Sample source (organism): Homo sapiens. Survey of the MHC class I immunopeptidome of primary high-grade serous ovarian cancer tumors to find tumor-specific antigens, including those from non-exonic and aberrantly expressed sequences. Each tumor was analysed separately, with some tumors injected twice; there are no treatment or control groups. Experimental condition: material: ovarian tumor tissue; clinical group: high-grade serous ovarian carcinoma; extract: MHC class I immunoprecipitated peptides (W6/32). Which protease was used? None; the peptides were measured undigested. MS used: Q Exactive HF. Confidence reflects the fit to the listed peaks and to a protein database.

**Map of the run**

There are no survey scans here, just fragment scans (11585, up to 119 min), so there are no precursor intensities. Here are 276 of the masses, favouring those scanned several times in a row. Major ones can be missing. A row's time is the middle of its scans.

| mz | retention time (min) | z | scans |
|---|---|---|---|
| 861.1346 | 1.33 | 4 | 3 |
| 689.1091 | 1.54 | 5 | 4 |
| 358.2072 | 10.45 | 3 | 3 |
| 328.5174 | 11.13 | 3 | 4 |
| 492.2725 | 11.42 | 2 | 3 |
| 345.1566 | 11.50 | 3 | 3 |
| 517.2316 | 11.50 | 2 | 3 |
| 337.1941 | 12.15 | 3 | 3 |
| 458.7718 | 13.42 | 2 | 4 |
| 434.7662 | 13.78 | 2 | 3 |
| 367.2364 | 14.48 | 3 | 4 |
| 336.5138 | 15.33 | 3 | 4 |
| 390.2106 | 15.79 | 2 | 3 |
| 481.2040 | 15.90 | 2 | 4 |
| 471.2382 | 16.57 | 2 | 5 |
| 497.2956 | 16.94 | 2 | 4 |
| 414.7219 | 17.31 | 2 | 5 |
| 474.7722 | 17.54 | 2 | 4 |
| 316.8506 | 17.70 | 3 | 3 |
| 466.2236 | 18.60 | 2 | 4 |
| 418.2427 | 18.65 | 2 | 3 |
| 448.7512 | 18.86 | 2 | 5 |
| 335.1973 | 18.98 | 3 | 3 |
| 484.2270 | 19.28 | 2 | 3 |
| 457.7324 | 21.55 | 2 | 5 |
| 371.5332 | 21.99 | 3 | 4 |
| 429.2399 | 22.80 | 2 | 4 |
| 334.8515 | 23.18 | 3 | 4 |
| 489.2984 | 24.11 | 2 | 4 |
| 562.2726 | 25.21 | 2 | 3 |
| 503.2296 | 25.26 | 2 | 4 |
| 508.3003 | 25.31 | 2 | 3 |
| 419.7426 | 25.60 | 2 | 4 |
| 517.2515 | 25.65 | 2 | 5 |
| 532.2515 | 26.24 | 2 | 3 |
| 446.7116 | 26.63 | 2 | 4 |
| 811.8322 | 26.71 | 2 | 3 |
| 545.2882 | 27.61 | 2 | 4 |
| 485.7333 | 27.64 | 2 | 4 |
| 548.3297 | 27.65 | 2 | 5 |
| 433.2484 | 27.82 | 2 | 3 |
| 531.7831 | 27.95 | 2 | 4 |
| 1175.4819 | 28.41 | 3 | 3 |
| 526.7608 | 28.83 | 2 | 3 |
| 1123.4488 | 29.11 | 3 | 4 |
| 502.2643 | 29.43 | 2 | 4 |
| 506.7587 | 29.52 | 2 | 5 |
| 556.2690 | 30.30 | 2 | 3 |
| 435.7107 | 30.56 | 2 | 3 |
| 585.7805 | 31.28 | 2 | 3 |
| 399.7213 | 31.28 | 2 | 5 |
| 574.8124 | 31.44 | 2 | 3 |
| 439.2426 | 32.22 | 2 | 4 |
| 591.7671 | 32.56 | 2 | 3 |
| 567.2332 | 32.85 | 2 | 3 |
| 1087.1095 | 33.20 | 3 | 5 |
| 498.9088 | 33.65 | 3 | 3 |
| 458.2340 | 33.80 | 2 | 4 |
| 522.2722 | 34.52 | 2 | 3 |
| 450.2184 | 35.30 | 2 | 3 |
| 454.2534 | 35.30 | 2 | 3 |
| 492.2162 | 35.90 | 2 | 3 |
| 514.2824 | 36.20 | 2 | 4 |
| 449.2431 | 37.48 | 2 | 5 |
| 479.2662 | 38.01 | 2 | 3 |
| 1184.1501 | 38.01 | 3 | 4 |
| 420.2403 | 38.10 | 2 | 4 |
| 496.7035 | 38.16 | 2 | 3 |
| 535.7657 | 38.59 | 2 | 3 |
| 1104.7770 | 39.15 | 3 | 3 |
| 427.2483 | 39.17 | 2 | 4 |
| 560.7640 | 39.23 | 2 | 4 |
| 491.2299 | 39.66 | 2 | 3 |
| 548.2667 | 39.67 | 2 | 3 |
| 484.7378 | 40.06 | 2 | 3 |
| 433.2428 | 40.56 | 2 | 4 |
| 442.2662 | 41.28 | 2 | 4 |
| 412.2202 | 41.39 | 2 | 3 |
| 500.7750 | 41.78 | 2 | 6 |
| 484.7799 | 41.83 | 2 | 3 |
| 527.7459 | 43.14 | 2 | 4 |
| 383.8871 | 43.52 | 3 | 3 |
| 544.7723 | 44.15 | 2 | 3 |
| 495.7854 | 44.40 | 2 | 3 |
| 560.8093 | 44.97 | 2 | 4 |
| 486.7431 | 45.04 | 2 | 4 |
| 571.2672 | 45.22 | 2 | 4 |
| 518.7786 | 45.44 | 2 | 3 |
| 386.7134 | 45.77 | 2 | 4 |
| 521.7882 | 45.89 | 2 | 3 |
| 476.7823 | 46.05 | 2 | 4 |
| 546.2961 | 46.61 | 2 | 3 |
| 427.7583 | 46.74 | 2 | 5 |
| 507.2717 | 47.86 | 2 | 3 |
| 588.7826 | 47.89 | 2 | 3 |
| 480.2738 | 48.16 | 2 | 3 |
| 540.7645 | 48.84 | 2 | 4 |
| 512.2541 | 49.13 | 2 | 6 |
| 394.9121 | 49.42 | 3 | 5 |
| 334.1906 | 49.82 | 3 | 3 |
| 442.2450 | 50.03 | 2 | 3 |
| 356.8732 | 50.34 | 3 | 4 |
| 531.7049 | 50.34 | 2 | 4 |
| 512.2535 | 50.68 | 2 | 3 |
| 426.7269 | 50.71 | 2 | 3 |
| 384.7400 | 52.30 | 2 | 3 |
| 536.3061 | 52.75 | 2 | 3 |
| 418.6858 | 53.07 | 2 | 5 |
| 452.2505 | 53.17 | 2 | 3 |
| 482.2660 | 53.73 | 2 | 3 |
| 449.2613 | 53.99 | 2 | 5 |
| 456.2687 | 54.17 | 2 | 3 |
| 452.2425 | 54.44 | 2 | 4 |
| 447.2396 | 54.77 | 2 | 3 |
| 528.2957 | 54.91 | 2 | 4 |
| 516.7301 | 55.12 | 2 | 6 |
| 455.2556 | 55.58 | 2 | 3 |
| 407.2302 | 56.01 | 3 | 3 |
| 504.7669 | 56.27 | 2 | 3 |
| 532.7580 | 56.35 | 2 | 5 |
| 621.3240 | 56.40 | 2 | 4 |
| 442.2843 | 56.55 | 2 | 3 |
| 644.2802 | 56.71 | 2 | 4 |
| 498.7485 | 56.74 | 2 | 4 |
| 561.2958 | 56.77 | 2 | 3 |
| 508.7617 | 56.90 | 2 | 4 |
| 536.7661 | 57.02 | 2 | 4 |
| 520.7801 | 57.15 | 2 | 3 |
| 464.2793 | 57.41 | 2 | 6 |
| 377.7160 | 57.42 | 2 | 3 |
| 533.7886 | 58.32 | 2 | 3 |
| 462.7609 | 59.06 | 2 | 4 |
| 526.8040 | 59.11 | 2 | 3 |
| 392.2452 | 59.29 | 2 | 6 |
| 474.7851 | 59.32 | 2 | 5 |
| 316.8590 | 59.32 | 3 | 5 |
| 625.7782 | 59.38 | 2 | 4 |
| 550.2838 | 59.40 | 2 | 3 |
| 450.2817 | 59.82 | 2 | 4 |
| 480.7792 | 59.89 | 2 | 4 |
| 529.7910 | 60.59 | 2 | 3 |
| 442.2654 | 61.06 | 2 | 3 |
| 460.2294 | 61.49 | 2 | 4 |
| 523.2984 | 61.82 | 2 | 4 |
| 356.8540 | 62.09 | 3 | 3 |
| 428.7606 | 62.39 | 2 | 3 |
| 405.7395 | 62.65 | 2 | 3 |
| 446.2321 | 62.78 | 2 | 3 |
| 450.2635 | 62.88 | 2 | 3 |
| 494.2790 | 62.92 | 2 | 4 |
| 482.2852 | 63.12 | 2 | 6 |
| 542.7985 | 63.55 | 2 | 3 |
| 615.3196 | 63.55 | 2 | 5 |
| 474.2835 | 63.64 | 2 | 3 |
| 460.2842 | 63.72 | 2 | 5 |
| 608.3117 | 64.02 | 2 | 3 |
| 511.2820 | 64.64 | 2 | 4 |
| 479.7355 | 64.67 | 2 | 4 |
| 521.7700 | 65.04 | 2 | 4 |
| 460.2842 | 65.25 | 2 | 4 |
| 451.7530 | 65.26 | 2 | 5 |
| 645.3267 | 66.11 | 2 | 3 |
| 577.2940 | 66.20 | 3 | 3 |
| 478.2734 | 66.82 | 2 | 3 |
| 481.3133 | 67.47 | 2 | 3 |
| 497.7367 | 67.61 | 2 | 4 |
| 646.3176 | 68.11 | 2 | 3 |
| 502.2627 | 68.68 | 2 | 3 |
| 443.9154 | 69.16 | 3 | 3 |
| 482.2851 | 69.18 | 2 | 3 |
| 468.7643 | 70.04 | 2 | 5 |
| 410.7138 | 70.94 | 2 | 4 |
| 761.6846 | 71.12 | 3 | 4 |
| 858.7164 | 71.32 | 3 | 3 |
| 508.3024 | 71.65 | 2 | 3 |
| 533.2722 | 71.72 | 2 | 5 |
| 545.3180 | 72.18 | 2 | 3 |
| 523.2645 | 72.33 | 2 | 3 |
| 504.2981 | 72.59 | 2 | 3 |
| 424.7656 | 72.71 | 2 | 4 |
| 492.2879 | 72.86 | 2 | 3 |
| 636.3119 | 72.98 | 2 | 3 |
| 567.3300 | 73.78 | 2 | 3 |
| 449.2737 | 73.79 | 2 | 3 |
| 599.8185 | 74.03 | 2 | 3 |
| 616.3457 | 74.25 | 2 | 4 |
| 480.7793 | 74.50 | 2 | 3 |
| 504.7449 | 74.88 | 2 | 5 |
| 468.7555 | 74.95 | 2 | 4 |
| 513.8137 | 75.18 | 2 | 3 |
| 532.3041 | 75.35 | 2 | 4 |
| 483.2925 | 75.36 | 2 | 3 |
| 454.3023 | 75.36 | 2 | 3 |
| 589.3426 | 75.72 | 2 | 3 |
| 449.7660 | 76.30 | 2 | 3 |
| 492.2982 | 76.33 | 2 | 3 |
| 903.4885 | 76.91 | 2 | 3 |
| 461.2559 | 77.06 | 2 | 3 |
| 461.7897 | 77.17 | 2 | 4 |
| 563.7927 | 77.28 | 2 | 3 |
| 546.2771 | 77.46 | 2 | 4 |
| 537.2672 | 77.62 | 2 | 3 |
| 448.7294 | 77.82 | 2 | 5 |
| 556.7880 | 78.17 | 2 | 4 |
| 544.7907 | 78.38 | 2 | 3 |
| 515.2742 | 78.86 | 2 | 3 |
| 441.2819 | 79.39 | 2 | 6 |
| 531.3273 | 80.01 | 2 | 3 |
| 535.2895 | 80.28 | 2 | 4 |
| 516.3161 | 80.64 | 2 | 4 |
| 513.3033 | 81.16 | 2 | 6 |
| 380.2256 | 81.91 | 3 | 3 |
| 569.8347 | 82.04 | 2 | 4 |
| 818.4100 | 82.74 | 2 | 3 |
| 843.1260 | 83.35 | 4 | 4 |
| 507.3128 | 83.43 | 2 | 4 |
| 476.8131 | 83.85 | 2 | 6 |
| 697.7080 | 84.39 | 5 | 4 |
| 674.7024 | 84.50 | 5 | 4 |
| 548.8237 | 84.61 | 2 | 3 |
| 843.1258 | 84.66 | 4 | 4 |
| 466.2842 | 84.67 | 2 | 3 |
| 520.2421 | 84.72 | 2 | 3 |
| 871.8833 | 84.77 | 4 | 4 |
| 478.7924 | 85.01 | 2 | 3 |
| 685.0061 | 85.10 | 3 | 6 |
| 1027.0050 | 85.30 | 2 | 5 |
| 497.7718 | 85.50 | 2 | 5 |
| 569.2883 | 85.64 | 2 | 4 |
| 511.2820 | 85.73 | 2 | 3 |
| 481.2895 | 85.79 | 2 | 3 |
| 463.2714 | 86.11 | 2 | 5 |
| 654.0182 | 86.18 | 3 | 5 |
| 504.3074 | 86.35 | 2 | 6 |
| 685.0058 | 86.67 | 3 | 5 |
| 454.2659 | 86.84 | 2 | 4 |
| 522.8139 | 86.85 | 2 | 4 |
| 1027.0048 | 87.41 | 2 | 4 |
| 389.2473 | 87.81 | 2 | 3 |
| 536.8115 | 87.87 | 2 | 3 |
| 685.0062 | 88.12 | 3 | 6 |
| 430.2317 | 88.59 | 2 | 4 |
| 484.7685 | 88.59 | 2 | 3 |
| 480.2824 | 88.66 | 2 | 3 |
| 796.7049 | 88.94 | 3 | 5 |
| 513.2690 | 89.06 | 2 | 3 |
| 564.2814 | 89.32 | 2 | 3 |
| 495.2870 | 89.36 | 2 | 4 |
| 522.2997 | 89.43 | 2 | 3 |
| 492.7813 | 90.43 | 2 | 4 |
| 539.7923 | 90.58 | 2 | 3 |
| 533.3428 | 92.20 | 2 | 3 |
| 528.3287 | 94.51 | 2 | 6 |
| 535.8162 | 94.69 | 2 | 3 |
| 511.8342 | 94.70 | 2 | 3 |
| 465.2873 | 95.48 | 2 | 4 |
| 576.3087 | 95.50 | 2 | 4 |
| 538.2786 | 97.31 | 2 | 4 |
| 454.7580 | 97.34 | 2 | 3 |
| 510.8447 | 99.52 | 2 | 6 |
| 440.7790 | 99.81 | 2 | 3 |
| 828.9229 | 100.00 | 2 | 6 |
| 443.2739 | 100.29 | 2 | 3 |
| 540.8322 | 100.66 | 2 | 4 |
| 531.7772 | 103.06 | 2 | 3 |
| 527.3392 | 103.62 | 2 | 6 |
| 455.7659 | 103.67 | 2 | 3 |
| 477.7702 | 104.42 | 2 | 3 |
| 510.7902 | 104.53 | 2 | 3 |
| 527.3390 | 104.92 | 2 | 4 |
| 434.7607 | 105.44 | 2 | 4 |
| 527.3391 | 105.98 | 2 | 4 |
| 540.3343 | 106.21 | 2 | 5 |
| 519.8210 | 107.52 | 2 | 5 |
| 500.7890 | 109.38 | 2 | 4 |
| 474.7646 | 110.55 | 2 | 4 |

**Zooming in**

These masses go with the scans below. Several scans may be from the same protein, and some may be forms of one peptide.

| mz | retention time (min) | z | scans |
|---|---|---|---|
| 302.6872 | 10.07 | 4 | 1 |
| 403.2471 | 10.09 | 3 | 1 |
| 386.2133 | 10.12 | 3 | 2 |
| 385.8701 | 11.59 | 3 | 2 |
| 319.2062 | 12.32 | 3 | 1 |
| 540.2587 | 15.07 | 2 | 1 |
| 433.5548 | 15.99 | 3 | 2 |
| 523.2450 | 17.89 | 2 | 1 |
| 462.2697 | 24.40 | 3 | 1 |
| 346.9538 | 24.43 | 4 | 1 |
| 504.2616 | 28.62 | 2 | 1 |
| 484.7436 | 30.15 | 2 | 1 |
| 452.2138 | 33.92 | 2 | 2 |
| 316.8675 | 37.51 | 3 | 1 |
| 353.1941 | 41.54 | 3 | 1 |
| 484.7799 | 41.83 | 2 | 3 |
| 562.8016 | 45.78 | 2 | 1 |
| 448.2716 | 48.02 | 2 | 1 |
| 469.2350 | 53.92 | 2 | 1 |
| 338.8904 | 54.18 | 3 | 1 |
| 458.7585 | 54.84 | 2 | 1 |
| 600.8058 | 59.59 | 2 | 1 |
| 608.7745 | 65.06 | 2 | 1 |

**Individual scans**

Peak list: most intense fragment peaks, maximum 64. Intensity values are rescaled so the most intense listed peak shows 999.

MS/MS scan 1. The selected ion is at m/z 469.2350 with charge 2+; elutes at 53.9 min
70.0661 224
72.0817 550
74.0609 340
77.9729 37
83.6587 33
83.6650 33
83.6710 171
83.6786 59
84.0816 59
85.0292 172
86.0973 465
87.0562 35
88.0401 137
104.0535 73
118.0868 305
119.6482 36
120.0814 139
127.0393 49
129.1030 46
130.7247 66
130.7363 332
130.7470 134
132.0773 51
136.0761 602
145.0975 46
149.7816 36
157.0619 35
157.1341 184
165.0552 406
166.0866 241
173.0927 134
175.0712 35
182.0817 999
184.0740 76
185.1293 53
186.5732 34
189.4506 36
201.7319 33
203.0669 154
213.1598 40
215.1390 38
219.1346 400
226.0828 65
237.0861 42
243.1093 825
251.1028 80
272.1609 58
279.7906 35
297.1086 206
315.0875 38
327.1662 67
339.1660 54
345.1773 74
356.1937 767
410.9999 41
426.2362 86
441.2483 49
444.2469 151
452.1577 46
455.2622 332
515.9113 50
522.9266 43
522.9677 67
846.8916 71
First choice: NQIVVSDY (prob. 0.99)
Marked peaks:
ion	m/z
imm(V)	72.0817
imm(L/I)	86.0973
a_1	87.0562
imm(D)	88.0401
imm(Y)	136.0761
internal-SD-CO	175.0712
y_1	182.0817
internal-SD	203.0669
internal-IV	213.1598
b_2-NH3	226.0828
b_2	243.1093
y_2	297.1086
b_3-NH3	339.1660
b_3	356.1937
b_4	455.2622

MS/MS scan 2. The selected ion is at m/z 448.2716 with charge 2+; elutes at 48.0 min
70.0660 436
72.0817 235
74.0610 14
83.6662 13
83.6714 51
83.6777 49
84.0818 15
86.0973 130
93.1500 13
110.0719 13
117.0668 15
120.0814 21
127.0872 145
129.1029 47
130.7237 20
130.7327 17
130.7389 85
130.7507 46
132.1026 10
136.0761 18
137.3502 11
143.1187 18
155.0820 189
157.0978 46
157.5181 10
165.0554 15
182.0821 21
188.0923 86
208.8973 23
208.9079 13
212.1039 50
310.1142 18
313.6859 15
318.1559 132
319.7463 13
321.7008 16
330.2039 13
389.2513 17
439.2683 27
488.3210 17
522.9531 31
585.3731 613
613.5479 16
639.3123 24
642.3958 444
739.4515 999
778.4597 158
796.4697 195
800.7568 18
First choice: VGPGPVRTL (prob. 0.99)
Marked peaks:
ion	m/z
imm(P)	70.0660
imm(V)	72.0817
imm(T)	74.0610
imm(L/I)	86.0973
internal-GP-CO	127.0872
a_2	129.1029
y_1	132.1026
internal-GP	155.0820
b_2	157.0978
internal-GPG	212.1039
y_6^2+	321.7008
y_3	389.2513
precursor-H2O^2+	439.2683
y_4	488.3210
y_5	585.3731
y_6	642.3958
y_7	739.4515
y_8-H2O	778.4597
y_8	796.4697

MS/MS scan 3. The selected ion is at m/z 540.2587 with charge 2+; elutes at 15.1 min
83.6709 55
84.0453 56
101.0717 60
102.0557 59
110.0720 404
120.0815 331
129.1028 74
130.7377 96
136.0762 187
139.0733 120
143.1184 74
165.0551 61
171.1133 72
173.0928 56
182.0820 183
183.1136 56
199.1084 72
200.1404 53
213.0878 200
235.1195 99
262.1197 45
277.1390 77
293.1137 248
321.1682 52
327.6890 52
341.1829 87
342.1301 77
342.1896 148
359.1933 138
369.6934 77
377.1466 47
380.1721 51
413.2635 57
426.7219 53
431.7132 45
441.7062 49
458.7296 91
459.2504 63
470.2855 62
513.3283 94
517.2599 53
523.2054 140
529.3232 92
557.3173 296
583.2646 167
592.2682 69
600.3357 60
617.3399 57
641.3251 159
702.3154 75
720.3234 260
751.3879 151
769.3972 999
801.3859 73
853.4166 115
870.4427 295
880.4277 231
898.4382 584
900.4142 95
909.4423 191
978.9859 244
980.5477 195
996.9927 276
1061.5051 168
First choice: RQKGSPDEY (prob. 0.99)
Marked peaks:
ion	m/z
imm(E-H2O)	84.0453
imm(Q)	101.0717
imm(E)	102.0557
imm(Y)	136.0762
y_1	182.0820
y_2-H2O	293.1137
b_6^2+	327.6890
internal-PDE	342.1301
b_3	413.2635
b_4	470.2855
y_4	523.2054
a_5	529.3232
b_5	557.3173
b_7-H2O	751.3879
b_7	769.3972
a_8	870.4427
b_8-H2O	880.4277
b_8	898.4382

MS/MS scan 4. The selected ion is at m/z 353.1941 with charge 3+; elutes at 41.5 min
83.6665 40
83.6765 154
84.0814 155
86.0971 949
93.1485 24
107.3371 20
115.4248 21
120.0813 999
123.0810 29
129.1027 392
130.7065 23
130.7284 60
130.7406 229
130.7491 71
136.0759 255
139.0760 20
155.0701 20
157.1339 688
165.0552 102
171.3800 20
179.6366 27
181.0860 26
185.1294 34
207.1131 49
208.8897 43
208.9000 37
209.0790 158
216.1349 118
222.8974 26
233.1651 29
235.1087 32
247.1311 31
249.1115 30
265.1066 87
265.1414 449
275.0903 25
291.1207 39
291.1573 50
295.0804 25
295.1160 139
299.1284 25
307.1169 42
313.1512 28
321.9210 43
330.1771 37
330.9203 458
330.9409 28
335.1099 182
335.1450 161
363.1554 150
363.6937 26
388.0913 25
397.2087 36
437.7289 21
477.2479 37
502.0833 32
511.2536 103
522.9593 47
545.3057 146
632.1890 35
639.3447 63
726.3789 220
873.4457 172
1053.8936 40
First choice: AIFSKNSKY (prob. 0.99)
Marked peaks:
ion	m/z
imm(K-NH3)	84.0814
imm(L/I)	86.0971
imm(F)	120.0813
imm(Y)	136.0759
a_2	157.1339
b_2	185.1294
internal-FS-CO	207.1131
internal-SK	216.1349
internal-FS	235.1087
internal-SKN	330.1771
y_6^2+	363.6937
y_3	397.2087
internal-FSKN	477.2479
y_4	511.2536
y_5	639.3447
y_6	726.3789
y_7	873.4457

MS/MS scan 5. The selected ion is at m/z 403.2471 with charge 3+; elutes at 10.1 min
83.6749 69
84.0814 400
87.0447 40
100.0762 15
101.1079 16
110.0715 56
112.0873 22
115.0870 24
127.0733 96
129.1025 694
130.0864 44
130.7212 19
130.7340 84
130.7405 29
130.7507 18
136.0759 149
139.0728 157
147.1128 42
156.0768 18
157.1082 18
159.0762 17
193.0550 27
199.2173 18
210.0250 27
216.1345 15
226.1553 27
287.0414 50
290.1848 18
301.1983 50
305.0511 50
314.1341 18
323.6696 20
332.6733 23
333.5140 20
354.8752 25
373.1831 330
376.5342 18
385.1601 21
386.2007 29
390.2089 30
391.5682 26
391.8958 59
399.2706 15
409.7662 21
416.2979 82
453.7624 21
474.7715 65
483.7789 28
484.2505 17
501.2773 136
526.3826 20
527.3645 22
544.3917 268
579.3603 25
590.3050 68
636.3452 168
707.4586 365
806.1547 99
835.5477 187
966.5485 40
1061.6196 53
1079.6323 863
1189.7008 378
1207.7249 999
First choice: RTDKYKRLK (prob. 0.99)
Marked peaks:
ion	m/z
imm(K-NH3)	84.0814
imm(K)	101.1079
imm(R-NH3)	112.0873
y_1-H2O	129.1025
y_1-NH3	130.0864
imm(Y)	136.0759
y_1	147.1128
b_5-H2O^2+	323.6696
b_5^2+	332.6733
b_3	373.1831
y_3-NH3	399.2706
y_6-NH3^2+	409.7662
y_3	416.2979
b_7^2+	474.7715
b_4-NH3	484.2505
b_4	501.2773
y_4-H2O	526.3826
y_4-NH3	527.3645
y_4	544.3917
y_5	707.4586
y_6	835.5477
b_8	1061.6196
precursor	1207.7249

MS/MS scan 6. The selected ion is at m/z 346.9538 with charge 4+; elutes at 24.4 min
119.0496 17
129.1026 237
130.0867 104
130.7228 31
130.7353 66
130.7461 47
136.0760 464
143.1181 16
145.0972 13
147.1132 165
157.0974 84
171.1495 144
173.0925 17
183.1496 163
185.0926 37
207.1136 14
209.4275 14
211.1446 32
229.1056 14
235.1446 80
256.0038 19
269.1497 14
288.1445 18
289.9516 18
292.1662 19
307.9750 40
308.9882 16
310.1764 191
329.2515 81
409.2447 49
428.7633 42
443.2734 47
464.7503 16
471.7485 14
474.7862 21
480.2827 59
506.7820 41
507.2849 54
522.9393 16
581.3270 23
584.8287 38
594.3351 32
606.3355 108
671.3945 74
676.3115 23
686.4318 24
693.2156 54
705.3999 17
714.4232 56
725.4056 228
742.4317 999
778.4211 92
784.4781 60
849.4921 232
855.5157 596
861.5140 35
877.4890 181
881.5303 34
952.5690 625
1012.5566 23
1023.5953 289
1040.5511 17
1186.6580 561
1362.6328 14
First choice: VVYARSKTAVYK (prob. 0.99)
Marked peaks:
ion	m/z
y_1-H2O	129.1026
y_1-NH3	130.0867
imm(Y)	136.0760
y_1	147.1132
a_2	171.1495
y_2-H2O	292.1662
y_2	310.1764
y_3	409.2447
internal-ARSK	443.2734
y_4	480.2827
y_5	581.3270
y_10-H2O^2+	584.8287
y_9	1023.5953
y_10	1186.6580

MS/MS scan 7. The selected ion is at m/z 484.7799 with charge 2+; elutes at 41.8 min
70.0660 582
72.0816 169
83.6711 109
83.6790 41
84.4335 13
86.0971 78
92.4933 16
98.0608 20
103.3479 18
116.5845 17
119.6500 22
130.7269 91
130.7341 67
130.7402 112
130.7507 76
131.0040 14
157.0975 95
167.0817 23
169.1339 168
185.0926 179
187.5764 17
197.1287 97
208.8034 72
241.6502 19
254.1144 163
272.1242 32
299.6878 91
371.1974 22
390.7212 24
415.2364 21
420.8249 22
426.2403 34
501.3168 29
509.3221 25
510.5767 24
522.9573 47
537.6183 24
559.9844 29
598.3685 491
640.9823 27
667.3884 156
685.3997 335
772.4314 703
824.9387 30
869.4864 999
First choice: VPSSPPTKR (prob. 0.99)
Marked peaks:
ion	m/z
imm(P)	70.0660
imm(V)	72.0816
internal-PS-CO	157.0975
internal-PS-H2O	167.0817
a_2	169.1339
internal-PS	185.0926
b_2	197.1287
internal-PSS-H2O	254.1144
internal-PSS	272.1242
y_5^2+	299.6878
b_4	371.1974
y_8-H2O^2+	426.2403
y_4	501.3168
y_5	598.3685
y_6-H2O	667.3884
y_6	685.3997
y_7	772.4314
y_8	869.4864

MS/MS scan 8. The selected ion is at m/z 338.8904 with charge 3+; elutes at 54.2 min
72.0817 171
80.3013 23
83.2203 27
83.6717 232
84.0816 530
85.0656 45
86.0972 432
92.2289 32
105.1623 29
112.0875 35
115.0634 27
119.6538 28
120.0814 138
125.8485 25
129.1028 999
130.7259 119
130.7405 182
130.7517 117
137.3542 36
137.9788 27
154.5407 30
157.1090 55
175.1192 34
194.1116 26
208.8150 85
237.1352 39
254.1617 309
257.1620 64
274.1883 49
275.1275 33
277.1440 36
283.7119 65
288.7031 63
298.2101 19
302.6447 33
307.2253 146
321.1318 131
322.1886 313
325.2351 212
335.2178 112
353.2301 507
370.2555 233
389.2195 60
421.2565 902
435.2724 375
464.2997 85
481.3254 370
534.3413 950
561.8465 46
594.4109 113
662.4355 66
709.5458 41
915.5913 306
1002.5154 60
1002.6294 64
First choice: RPVKLFRV (prob. 0.99)
Marked peaks:
ion	m/z
imm(V)	72.0817
imm(K-NH3)	84.0816
imm(L/I)	86.0972
imm(R-NH3)	112.0875
imm(F)	120.0814
b_2-NH3	237.1352
b_2	254.1617
y_2-NH3	257.1620
y_2	274.1883
b_5-H2O^2+	288.7031
a_3	325.2351
b_3-H2O	335.2178
b_3	353.2301
y_3	421.2565
b_4-NH3	464.2997
b_4	481.3254
y_4	534.3413
b_5	594.4109
y_5	662.4355

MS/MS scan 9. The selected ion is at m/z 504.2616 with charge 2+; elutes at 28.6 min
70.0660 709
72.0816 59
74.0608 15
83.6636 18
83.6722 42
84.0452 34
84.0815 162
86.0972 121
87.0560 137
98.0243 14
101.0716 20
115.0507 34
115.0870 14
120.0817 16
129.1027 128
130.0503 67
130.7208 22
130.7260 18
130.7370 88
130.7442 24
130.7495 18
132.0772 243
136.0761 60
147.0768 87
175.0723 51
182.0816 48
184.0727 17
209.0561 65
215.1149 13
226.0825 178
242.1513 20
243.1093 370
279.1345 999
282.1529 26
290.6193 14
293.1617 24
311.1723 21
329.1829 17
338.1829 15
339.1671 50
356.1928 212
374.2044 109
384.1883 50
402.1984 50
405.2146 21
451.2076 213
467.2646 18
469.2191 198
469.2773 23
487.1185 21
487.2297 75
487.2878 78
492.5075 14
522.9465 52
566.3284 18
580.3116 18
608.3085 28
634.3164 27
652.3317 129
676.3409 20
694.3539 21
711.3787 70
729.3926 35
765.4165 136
First choice: NQIKSGTPY (prob. 0.98)
Marked peaks:
ion	m/z
imm(P)	70.0660
imm(T)	74.0608
imm(Q-NH3)	84.0452
imm(K-NH3)	84.0815
imm(L/I)	86.0972
a_1	87.0560
imm(Q)	101.0716
imm(Y)	136.0761
y_1	182.0816
a_2	215.1149
b_2-NH3	226.0825
internal-QI	242.1513
b_2	243.1093
y_2	279.1345
b_3-H2O	338.1829
b_3-NH3	339.1671
b_3	356.1928
y_7-H2O^2+	374.2044
b_8-NH3^2+	405.2146
b_4-NH3	467.2646
y_6-H2O	634.3164
y_6	652.3317
b_7-H2O	711.3787
b_7	729.3926
y_7	765.4165

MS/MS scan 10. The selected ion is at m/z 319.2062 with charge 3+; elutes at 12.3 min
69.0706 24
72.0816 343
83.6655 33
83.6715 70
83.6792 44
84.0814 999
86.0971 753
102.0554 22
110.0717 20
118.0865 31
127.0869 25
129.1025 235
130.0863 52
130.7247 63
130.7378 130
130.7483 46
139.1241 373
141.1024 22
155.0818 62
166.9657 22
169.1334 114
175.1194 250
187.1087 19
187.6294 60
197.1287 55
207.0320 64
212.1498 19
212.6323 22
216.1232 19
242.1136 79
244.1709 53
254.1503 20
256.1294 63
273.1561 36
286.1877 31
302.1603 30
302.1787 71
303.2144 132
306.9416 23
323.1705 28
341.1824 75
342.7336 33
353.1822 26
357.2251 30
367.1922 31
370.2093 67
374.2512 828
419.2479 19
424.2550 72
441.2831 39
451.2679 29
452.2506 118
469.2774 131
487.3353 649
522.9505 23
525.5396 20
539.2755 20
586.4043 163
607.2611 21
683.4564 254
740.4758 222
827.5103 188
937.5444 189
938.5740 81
First choice: KSGPVIAKR (prob. 0.99)
Marked peaks:
ion	m/z
imm(V)	72.0816
imm(K-NH3)	84.0814
imm(L/I)	86.0971
internal-GP-CO	127.0869
internal-GP	155.0818
internal-PV-CO	169.1334
y_1	175.1194
y_3^2+	187.6294
internal-PV	197.1287
internal-SGP	242.1136
y_4^2+	244.1709
internal-GPV	254.1503
b_3-NH3	256.1294
b_3	273.1561
y_2-NH3	286.1877
y_2	303.2144
internal-SGPV	341.1824
b_4-NH3	353.1822
y_3-NH3	357.2251
b_4	370.2093
y_3	374.2512
a_5	441.2831
b_5-H2O	451.2679
b_5-NH3	452.2506
b_5	469.2774
y_4	487.3353
y_5	586.4043
y_6	683.4564
y_7	740.4758
y_8	827.5103

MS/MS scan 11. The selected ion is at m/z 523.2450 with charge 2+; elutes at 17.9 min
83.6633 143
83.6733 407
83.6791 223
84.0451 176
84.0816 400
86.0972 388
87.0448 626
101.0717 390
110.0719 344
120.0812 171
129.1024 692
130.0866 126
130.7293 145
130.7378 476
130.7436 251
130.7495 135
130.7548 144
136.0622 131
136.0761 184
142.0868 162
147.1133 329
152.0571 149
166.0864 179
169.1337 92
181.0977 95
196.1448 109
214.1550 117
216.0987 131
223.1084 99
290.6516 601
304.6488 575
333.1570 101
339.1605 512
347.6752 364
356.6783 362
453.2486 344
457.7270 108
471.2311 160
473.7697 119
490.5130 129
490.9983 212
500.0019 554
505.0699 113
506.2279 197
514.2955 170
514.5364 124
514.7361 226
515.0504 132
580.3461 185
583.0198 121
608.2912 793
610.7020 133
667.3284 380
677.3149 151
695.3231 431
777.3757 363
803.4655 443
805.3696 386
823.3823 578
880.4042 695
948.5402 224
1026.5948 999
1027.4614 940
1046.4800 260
First choice: RQEGHSQGF (prob. 0.99)
Marked peaks:
ion	m/z
imm(E-H2O)	84.0451
imm(Q)	101.0717
imm(H)	110.0719
imm(F)	120.0812
y_1	166.0864
y_2	223.1084
b_5^2+	304.6488
y_3-H2O	333.1570
b_6-H2O^2+	339.1605
b_4	471.2311
precursor-NH3^2+	514.7361
b_5	608.2912
a_6	667.3284
b_6-H2O	677.3149
b_6	695.3231
b_7-H2O	805.3696
b_7	823.3823
b_8	880.4042

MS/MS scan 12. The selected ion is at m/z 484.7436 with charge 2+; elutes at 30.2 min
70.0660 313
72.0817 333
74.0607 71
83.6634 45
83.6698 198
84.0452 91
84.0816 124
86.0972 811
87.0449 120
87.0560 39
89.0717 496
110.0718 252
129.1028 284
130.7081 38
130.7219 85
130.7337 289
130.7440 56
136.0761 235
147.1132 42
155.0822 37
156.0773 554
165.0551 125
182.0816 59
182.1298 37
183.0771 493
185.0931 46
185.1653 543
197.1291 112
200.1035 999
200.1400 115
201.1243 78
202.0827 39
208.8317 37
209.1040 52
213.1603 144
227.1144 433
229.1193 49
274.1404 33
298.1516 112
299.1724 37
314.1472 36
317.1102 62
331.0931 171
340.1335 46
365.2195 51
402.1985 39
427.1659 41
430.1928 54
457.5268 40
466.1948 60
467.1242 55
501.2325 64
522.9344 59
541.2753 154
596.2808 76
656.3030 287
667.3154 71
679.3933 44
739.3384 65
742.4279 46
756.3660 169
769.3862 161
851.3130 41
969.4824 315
First choice: AQIDSNIAH (prob. 0.99)
Marked peaks:
ion	m/z
imm(Q-NH3)	84.0452
imm(L/I)	86.0972
imm(N)	87.0560
imm(H)	110.0718
y_1	156.0773
b_2-NH3	183.0771
b_2	200.1035
internal-ID-CO	201.1243
internal-SN	202.0827
y_2-H2O	209.1040
y_2	227.1144
internal-ID	229.1193
internal-NIA	299.1724
internal-DSN	317.1102
internal-IDSN	430.1928
y_5	541.2753
y_6	656.3030
y_7	769.3862

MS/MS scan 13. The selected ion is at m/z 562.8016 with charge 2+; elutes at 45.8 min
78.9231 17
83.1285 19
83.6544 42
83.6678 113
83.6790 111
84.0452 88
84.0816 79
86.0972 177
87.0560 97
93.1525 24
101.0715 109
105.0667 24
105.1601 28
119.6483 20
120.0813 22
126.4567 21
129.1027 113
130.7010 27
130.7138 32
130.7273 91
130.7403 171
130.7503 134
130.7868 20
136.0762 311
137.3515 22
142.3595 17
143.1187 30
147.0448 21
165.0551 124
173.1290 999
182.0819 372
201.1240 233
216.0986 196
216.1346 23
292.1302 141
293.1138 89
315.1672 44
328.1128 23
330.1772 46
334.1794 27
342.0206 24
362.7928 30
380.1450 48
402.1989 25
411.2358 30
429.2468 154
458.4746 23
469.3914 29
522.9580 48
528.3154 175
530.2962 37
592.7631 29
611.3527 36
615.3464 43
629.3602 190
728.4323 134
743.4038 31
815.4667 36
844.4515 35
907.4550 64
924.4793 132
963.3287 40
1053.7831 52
First choice: SLNSKVVSQY (prob. 0.99)
Marked peaks:
ion	m/z
imm(Q-NH3)	84.0452
imm(K-NH3)	84.0816
imm(L/I)	86.0972
imm(N)	87.0560
imm(Q)	101.0715
imm(Y)	136.0762
a_2	173.1290
y_1	182.0819
b_2	201.1240
internal-SQ	216.0986
internal-SK	216.1346
y_2-H2O	292.1302
y_2-NH3	293.1138
b_3	315.1672
internal-NSK	330.1772
y_3-NH3	380.1450
b_4	402.1989
internal-NSKV	429.2468
b_5	530.2962
b_6-H2O	611.3527
b_6	629.3602
b_7	728.4323
b_8	815.4667
y_8-NH3	907.4550
y_8	924.4793

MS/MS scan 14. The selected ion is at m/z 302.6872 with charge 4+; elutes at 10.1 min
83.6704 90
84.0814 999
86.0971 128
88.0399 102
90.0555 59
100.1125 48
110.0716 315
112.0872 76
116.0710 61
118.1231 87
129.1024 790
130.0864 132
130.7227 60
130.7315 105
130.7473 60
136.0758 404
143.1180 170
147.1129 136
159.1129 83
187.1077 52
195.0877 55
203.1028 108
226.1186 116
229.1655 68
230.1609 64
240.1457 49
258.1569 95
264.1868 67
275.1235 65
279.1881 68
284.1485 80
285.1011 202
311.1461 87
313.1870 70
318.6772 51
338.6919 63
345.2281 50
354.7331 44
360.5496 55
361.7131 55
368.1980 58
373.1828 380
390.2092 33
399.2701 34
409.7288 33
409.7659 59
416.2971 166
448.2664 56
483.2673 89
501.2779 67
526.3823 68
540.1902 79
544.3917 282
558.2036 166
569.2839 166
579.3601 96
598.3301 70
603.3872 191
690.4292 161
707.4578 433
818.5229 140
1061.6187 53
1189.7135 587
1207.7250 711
Same neutral mass as scan 5, in a different charge state and at about the same time. Recurring here: that scan's b_3, b_4, b_8, y_1, y_3, y_4 and y_5.
First choice: RTDKYKRLK (prob. 0.99)
Marked peaks:
ion	m/z
imm(K-NH3)	84.0814
imm(L/I)	86.0971
imm(D)	88.0399
imm(R-NH3)	112.0872
y_1-H2O	129.1024
y_1-NH3	130.0864
imm(Y)	136.0758
y_1	147.1129
a_2	230.1609
b_2-H2O	240.1457
b_2	258.1569
y_4-NH3^2+	264.1868
y_6^3+	279.1881
b_3	373.1828
y_3-NH3	399.2701
y_6-NH3^2+	409.7659
y_3	416.2971
internal-YKR	448.2664
b_4-H2O	483.2673
b_4	501.2779
y_4-H2O	526.3823
y_4	544.3917
y_5-NH3	690.4292
y_5	707.4578
y_6-NH3	818.5229
b_8	1061.6187
precursor	1207.7250

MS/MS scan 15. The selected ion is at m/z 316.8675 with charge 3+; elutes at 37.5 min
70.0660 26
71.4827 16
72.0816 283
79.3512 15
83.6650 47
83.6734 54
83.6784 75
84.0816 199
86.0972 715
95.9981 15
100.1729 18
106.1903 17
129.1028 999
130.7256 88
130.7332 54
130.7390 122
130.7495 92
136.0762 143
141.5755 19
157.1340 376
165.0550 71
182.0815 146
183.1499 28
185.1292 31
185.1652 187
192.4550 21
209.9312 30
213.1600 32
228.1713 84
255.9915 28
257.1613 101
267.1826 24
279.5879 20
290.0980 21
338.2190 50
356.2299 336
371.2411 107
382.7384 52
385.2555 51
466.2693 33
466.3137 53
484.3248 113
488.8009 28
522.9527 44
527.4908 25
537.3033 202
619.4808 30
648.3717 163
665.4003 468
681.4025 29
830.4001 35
First choice: ALVKAGKVY (prob. 0.99)
Marked peaks:
ion	m/z
imm(V)	72.0816
imm(K-NH3)	84.0816
imm(L/I)	86.0972
imm(Y)	136.0762
a_2	157.1340
y_1	182.0815
b_2	185.1292
internal-LV-CO	185.1652
internal-LV	213.1600
internal-VK	228.1713
internal-KAG	257.1613
internal-VKAG	356.2299
y_7^2+	382.7384
internal-KAGK	385.2555
y_4	466.2693
y_5	537.3033
y_6-NH3	648.3717
y_6	665.4003

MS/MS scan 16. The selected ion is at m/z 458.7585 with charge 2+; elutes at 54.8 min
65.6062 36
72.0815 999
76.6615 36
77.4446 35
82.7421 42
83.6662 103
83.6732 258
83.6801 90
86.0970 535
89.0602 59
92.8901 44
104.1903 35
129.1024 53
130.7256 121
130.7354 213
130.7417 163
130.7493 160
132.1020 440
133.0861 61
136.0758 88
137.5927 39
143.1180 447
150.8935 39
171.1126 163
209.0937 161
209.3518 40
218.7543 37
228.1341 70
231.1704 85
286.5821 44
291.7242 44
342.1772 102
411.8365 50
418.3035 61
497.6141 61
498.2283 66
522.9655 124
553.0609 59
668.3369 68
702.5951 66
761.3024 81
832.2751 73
First choice: unassigned

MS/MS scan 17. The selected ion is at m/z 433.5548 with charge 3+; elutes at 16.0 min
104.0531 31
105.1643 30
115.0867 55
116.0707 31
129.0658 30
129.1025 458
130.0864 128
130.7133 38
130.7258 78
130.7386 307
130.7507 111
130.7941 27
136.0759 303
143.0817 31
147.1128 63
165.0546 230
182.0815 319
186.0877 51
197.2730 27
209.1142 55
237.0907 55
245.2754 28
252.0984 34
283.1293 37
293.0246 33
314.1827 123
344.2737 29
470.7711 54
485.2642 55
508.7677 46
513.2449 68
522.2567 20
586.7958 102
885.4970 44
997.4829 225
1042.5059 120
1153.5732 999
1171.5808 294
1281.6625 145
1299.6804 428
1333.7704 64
First choice: GQKKKNSNMTY (prob. 0.99)
Marked peaks:
ion	m/z
imm(M)	104.0531
imm(Y)	136.0759
y_1	182.0815
b_2	186.0877
y_2	283.1293
b_3	314.1827
b_9^2+	508.7677
b_8	885.4970

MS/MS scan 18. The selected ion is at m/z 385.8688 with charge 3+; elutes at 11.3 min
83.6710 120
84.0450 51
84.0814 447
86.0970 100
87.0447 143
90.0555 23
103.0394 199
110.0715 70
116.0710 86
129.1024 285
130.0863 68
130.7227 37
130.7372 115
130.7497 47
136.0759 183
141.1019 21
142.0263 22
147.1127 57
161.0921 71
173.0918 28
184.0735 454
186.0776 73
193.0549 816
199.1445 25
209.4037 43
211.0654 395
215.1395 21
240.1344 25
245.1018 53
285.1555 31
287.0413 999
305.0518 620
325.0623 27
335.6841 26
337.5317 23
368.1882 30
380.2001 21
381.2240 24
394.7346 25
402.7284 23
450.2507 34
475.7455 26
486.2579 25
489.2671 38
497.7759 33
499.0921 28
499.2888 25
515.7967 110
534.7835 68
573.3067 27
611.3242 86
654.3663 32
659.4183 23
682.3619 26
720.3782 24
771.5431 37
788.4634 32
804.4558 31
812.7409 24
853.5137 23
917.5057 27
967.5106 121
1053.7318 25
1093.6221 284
First choice: STYNKMRQK (prob. 0.90)
Marked peaks:
ion	m/z
imm(Q-NH3)	84.0450
imm(K-NH3)	84.0814
y_1-H2O	129.1024
y_1-NH3	130.0863
imm(Y)	136.0759
y_1	147.1127
a_2	161.0921
y_6^2+	402.7284
y_7-NH3^2+	475.7455
y_8^2+	534.7835
y_6	804.4558
y_7	967.5106

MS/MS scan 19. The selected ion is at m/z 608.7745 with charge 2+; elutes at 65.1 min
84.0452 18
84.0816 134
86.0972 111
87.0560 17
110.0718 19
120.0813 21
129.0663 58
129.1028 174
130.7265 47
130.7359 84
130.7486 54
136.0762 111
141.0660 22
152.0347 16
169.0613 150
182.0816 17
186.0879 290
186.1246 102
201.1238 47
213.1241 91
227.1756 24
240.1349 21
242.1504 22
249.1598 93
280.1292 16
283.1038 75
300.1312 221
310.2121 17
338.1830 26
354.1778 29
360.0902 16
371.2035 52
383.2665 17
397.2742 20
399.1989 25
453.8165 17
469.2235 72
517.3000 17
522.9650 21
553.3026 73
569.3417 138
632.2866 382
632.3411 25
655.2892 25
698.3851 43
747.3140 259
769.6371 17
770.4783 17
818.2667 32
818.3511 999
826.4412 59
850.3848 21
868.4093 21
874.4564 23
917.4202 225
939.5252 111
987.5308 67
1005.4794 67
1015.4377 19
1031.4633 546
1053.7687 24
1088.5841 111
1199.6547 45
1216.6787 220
First choice: GQNVADYMRY (prob. 0.99)
Marked peaks:
ion	m/z
imm(Q-NH3)	84.0452
imm(N)	87.0560
imm(Y)	136.0762
b_2-NH3	169.0613
y_1	182.0816
b_2	186.0879
b_3-NH3	283.1038
b_3	300.1312
y_2	338.1830
a_4	371.2035
b_4	399.1989
y_3	469.2235
y_4	632.2866
y_5	747.3140
y_6	818.3511
y_7	917.4202
y_8	1031.4633

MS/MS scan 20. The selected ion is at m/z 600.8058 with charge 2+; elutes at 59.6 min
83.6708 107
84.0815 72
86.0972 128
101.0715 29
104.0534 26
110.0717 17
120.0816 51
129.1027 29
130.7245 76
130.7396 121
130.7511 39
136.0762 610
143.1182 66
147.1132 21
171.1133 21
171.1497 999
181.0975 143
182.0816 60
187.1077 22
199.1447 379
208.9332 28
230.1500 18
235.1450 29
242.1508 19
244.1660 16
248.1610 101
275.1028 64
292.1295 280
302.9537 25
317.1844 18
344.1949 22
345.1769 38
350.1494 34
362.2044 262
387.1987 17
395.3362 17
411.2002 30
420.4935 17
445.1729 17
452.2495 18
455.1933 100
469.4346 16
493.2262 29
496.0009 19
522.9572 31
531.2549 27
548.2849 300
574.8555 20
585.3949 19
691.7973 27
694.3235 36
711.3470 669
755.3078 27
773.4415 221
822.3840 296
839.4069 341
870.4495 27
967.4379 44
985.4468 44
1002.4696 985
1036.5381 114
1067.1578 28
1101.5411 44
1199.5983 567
First choice: VVYQYWNTK (prob. 0.99)
Marked peaks:
ion	m/z
imm(K-NH3)	84.0815
imm(Q)	101.0715
y_1-H2O	129.1027
imm(Y)	136.0762
y_1	147.1132
a_2	171.1497
b_2	199.1447
y_2-H2O	230.1500
y_2	248.1610
internal-YQ	292.1295
b_3-H2O	344.1949
y_3-NH3	345.1769
internal-YW	350.1494
b_3	362.2044
y_6-H2O^2+	411.2002
internal-YQY	455.1933
y_7-NH3^2+	493.2262
y_4-NH3	531.2549
y_4	548.2849
y_5-NH3	694.3235
y_5	711.3470
b_6-NH3	822.3840
b_6	839.4069
y_7-NH3	985.4468
y_7	1002.4696
y_8	1101.5411

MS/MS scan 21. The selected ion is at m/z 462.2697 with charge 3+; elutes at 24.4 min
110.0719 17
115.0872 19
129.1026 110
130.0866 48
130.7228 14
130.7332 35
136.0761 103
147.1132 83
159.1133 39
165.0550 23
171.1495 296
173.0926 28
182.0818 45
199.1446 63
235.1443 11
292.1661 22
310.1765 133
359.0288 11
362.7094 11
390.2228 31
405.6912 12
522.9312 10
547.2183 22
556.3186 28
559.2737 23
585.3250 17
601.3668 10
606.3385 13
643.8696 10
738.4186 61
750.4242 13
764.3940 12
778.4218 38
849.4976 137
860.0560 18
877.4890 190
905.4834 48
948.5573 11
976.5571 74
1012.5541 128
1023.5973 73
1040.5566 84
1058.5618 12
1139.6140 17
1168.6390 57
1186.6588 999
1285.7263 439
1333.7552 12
Same neutral mass as scan 6, at another charge and at about the same time. Shared peaks include that scan's y_1, y_2, y_9 and y_10.
First choice: VVYARSKTAVYK (prob. 0.99)
Marked peaks:
ion	m/z
y_1-H2O	129.1026
y_1-NH3	130.0866
imm(Y)	136.0761
y_1	147.1132
a_2	171.1495
internal-TA	173.0926
b_2	199.1446
y_2-H2O	292.1661
y_2	310.1765
y_7-NH3^2+	390.2228
y_10-NH3^2+	585.3250
a_9	948.5573
b_9	976.5571
y_9	1023.5973
y_10-H2O	1168.6390
y_10	1186.6588
y_11	1285.7263

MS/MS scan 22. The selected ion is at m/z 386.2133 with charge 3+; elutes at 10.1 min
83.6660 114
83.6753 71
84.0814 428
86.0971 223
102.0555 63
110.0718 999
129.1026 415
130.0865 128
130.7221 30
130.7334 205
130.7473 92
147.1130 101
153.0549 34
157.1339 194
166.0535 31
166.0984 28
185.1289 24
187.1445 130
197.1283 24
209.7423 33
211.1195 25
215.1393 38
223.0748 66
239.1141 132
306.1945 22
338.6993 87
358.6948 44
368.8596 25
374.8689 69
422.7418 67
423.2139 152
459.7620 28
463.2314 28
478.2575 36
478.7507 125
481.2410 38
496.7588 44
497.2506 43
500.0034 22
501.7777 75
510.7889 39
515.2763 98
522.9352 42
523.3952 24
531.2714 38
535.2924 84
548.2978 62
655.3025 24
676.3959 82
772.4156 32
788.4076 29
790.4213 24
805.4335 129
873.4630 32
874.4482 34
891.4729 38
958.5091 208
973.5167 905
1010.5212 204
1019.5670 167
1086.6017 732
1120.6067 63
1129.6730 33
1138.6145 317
First choice: HTLEKRMNK (prob. 0.99)
Marked peaks:
ion	m/z
imm(K-NH3)	84.0814
imm(L/I)	86.0971
imm(E)	102.0555
imm(H)	110.0718
y_1-H2O	129.1026
y_1-NH3	130.0865
y_1	147.1130
a_2	211.1195
b_2	239.1141
y_5^2+	338.6993
y_7^2+	459.7620
b_4-H2O	463.2314
b_4	481.2410
b_8-H2O^2+	496.7588
b_8-NH3^2+	497.2506
y_8-NH3^2+	501.7777
y_4-NH3	531.2714
y_4	548.2978
y_5	676.3959
y_6-NH3	788.4076
y_6	805.4335
b_8	1010.5212
y_8	1019.5670

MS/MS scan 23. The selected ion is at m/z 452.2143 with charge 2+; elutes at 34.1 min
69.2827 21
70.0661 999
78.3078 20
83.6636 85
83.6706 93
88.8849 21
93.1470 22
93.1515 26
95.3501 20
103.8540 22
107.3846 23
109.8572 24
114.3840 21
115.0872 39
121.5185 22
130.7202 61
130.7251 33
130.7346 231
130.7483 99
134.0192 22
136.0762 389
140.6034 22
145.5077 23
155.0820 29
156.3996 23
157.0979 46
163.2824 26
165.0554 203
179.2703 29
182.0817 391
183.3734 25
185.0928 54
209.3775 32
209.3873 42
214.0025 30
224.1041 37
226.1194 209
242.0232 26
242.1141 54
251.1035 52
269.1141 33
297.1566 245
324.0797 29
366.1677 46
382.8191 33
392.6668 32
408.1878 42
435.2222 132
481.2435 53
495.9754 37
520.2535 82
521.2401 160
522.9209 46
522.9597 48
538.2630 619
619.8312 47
First choice: PQAPSGPSY (prob. 0.98)
Marked peaks:
ion	m/z
imm(P)	70.0661
imm(Y)	136.0762
internal-GP	155.0820
internal-PS-CO	157.0979
y_1	182.0817
internal-PS	185.0928
internal-PSG-H2O	224.1041
b_2	226.1194
internal-PSG	242.1141
y_2-H2O	251.1035
y_2	269.1141
b_3	297.1566
y_3	366.1677
b_5	481.2435
b_6-H2O	520.2535
b_6-NH3	521.2401
b_6	538.2630

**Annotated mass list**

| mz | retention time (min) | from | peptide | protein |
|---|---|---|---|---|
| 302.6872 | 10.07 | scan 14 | RTDKYKRLK | TMCO1 |
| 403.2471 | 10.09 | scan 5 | RTDKYKRLK | TMCO1 |
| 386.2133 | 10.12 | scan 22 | HTLEKRMNK | CAVIN1 |
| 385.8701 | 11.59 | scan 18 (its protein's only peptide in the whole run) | STYNKMRQK | TOGARAM1 (rests on one peptide) |
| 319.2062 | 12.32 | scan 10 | KSGPVIAKR | FNBP4 |
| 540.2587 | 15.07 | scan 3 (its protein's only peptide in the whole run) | RQKGSPDEY | RNF168 (rests on one peptide) |
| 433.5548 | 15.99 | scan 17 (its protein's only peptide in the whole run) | GQKKKNSNMTY | ELF3 (rests on one peptide) |
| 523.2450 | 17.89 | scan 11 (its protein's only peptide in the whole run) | RQEGHSQGF | DHDDS (rests on one peptide) |
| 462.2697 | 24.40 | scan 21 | VVYARSKTAVYK | CAVIN1 |
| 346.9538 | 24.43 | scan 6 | VVYARSKTAVYK | CAVIN1 |
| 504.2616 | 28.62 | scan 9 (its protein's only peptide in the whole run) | NQIKSGTPY | MASTL (rests on one peptide) |
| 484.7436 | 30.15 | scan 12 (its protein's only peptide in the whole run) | AQIDSNIAH | TRAPPC10 (rests on one peptide) |
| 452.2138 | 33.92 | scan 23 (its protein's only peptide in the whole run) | PQAPSGPSY | E2F8 (rests on one peptide) |
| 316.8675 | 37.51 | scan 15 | ALVKAGKVY | FEN1 |
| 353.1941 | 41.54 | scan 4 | AIFSKNSKY | CSTF1 |
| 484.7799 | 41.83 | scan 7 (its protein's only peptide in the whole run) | VPSSPPTKR | ADAMTS3 (rests on one peptide) |
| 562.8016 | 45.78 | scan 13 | SLNSKVVSQY | CCT4 |
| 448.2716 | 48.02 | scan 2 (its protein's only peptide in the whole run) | VGPGPVRTL | ARHGEF10L (rests on one peptide) |
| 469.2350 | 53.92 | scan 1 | NQIVVSDY | CCT4 |
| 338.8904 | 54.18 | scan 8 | RPVKLFRV | SF3B3 |
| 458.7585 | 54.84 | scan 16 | unlabelled | - |
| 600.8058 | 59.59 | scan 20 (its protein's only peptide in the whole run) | VVYQYWNTK | EMC1 (rests on one peptide) |
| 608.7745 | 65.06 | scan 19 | GQNVADYMRY | RPL5 |

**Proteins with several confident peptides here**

- Scans 1 and 13: 2 peptides of T-complex protein 1 subunit delta (CCT4, P50991). These scans cover residues 170-179 and 262-269 of its 539 residues.
- Scans 6, 21 and 22: 2 peptides of Caveolae-associated protein 1 (CAVIN1, Q6NZI2). These scans cover residues 268-276 and 306-317 of its 390 residues.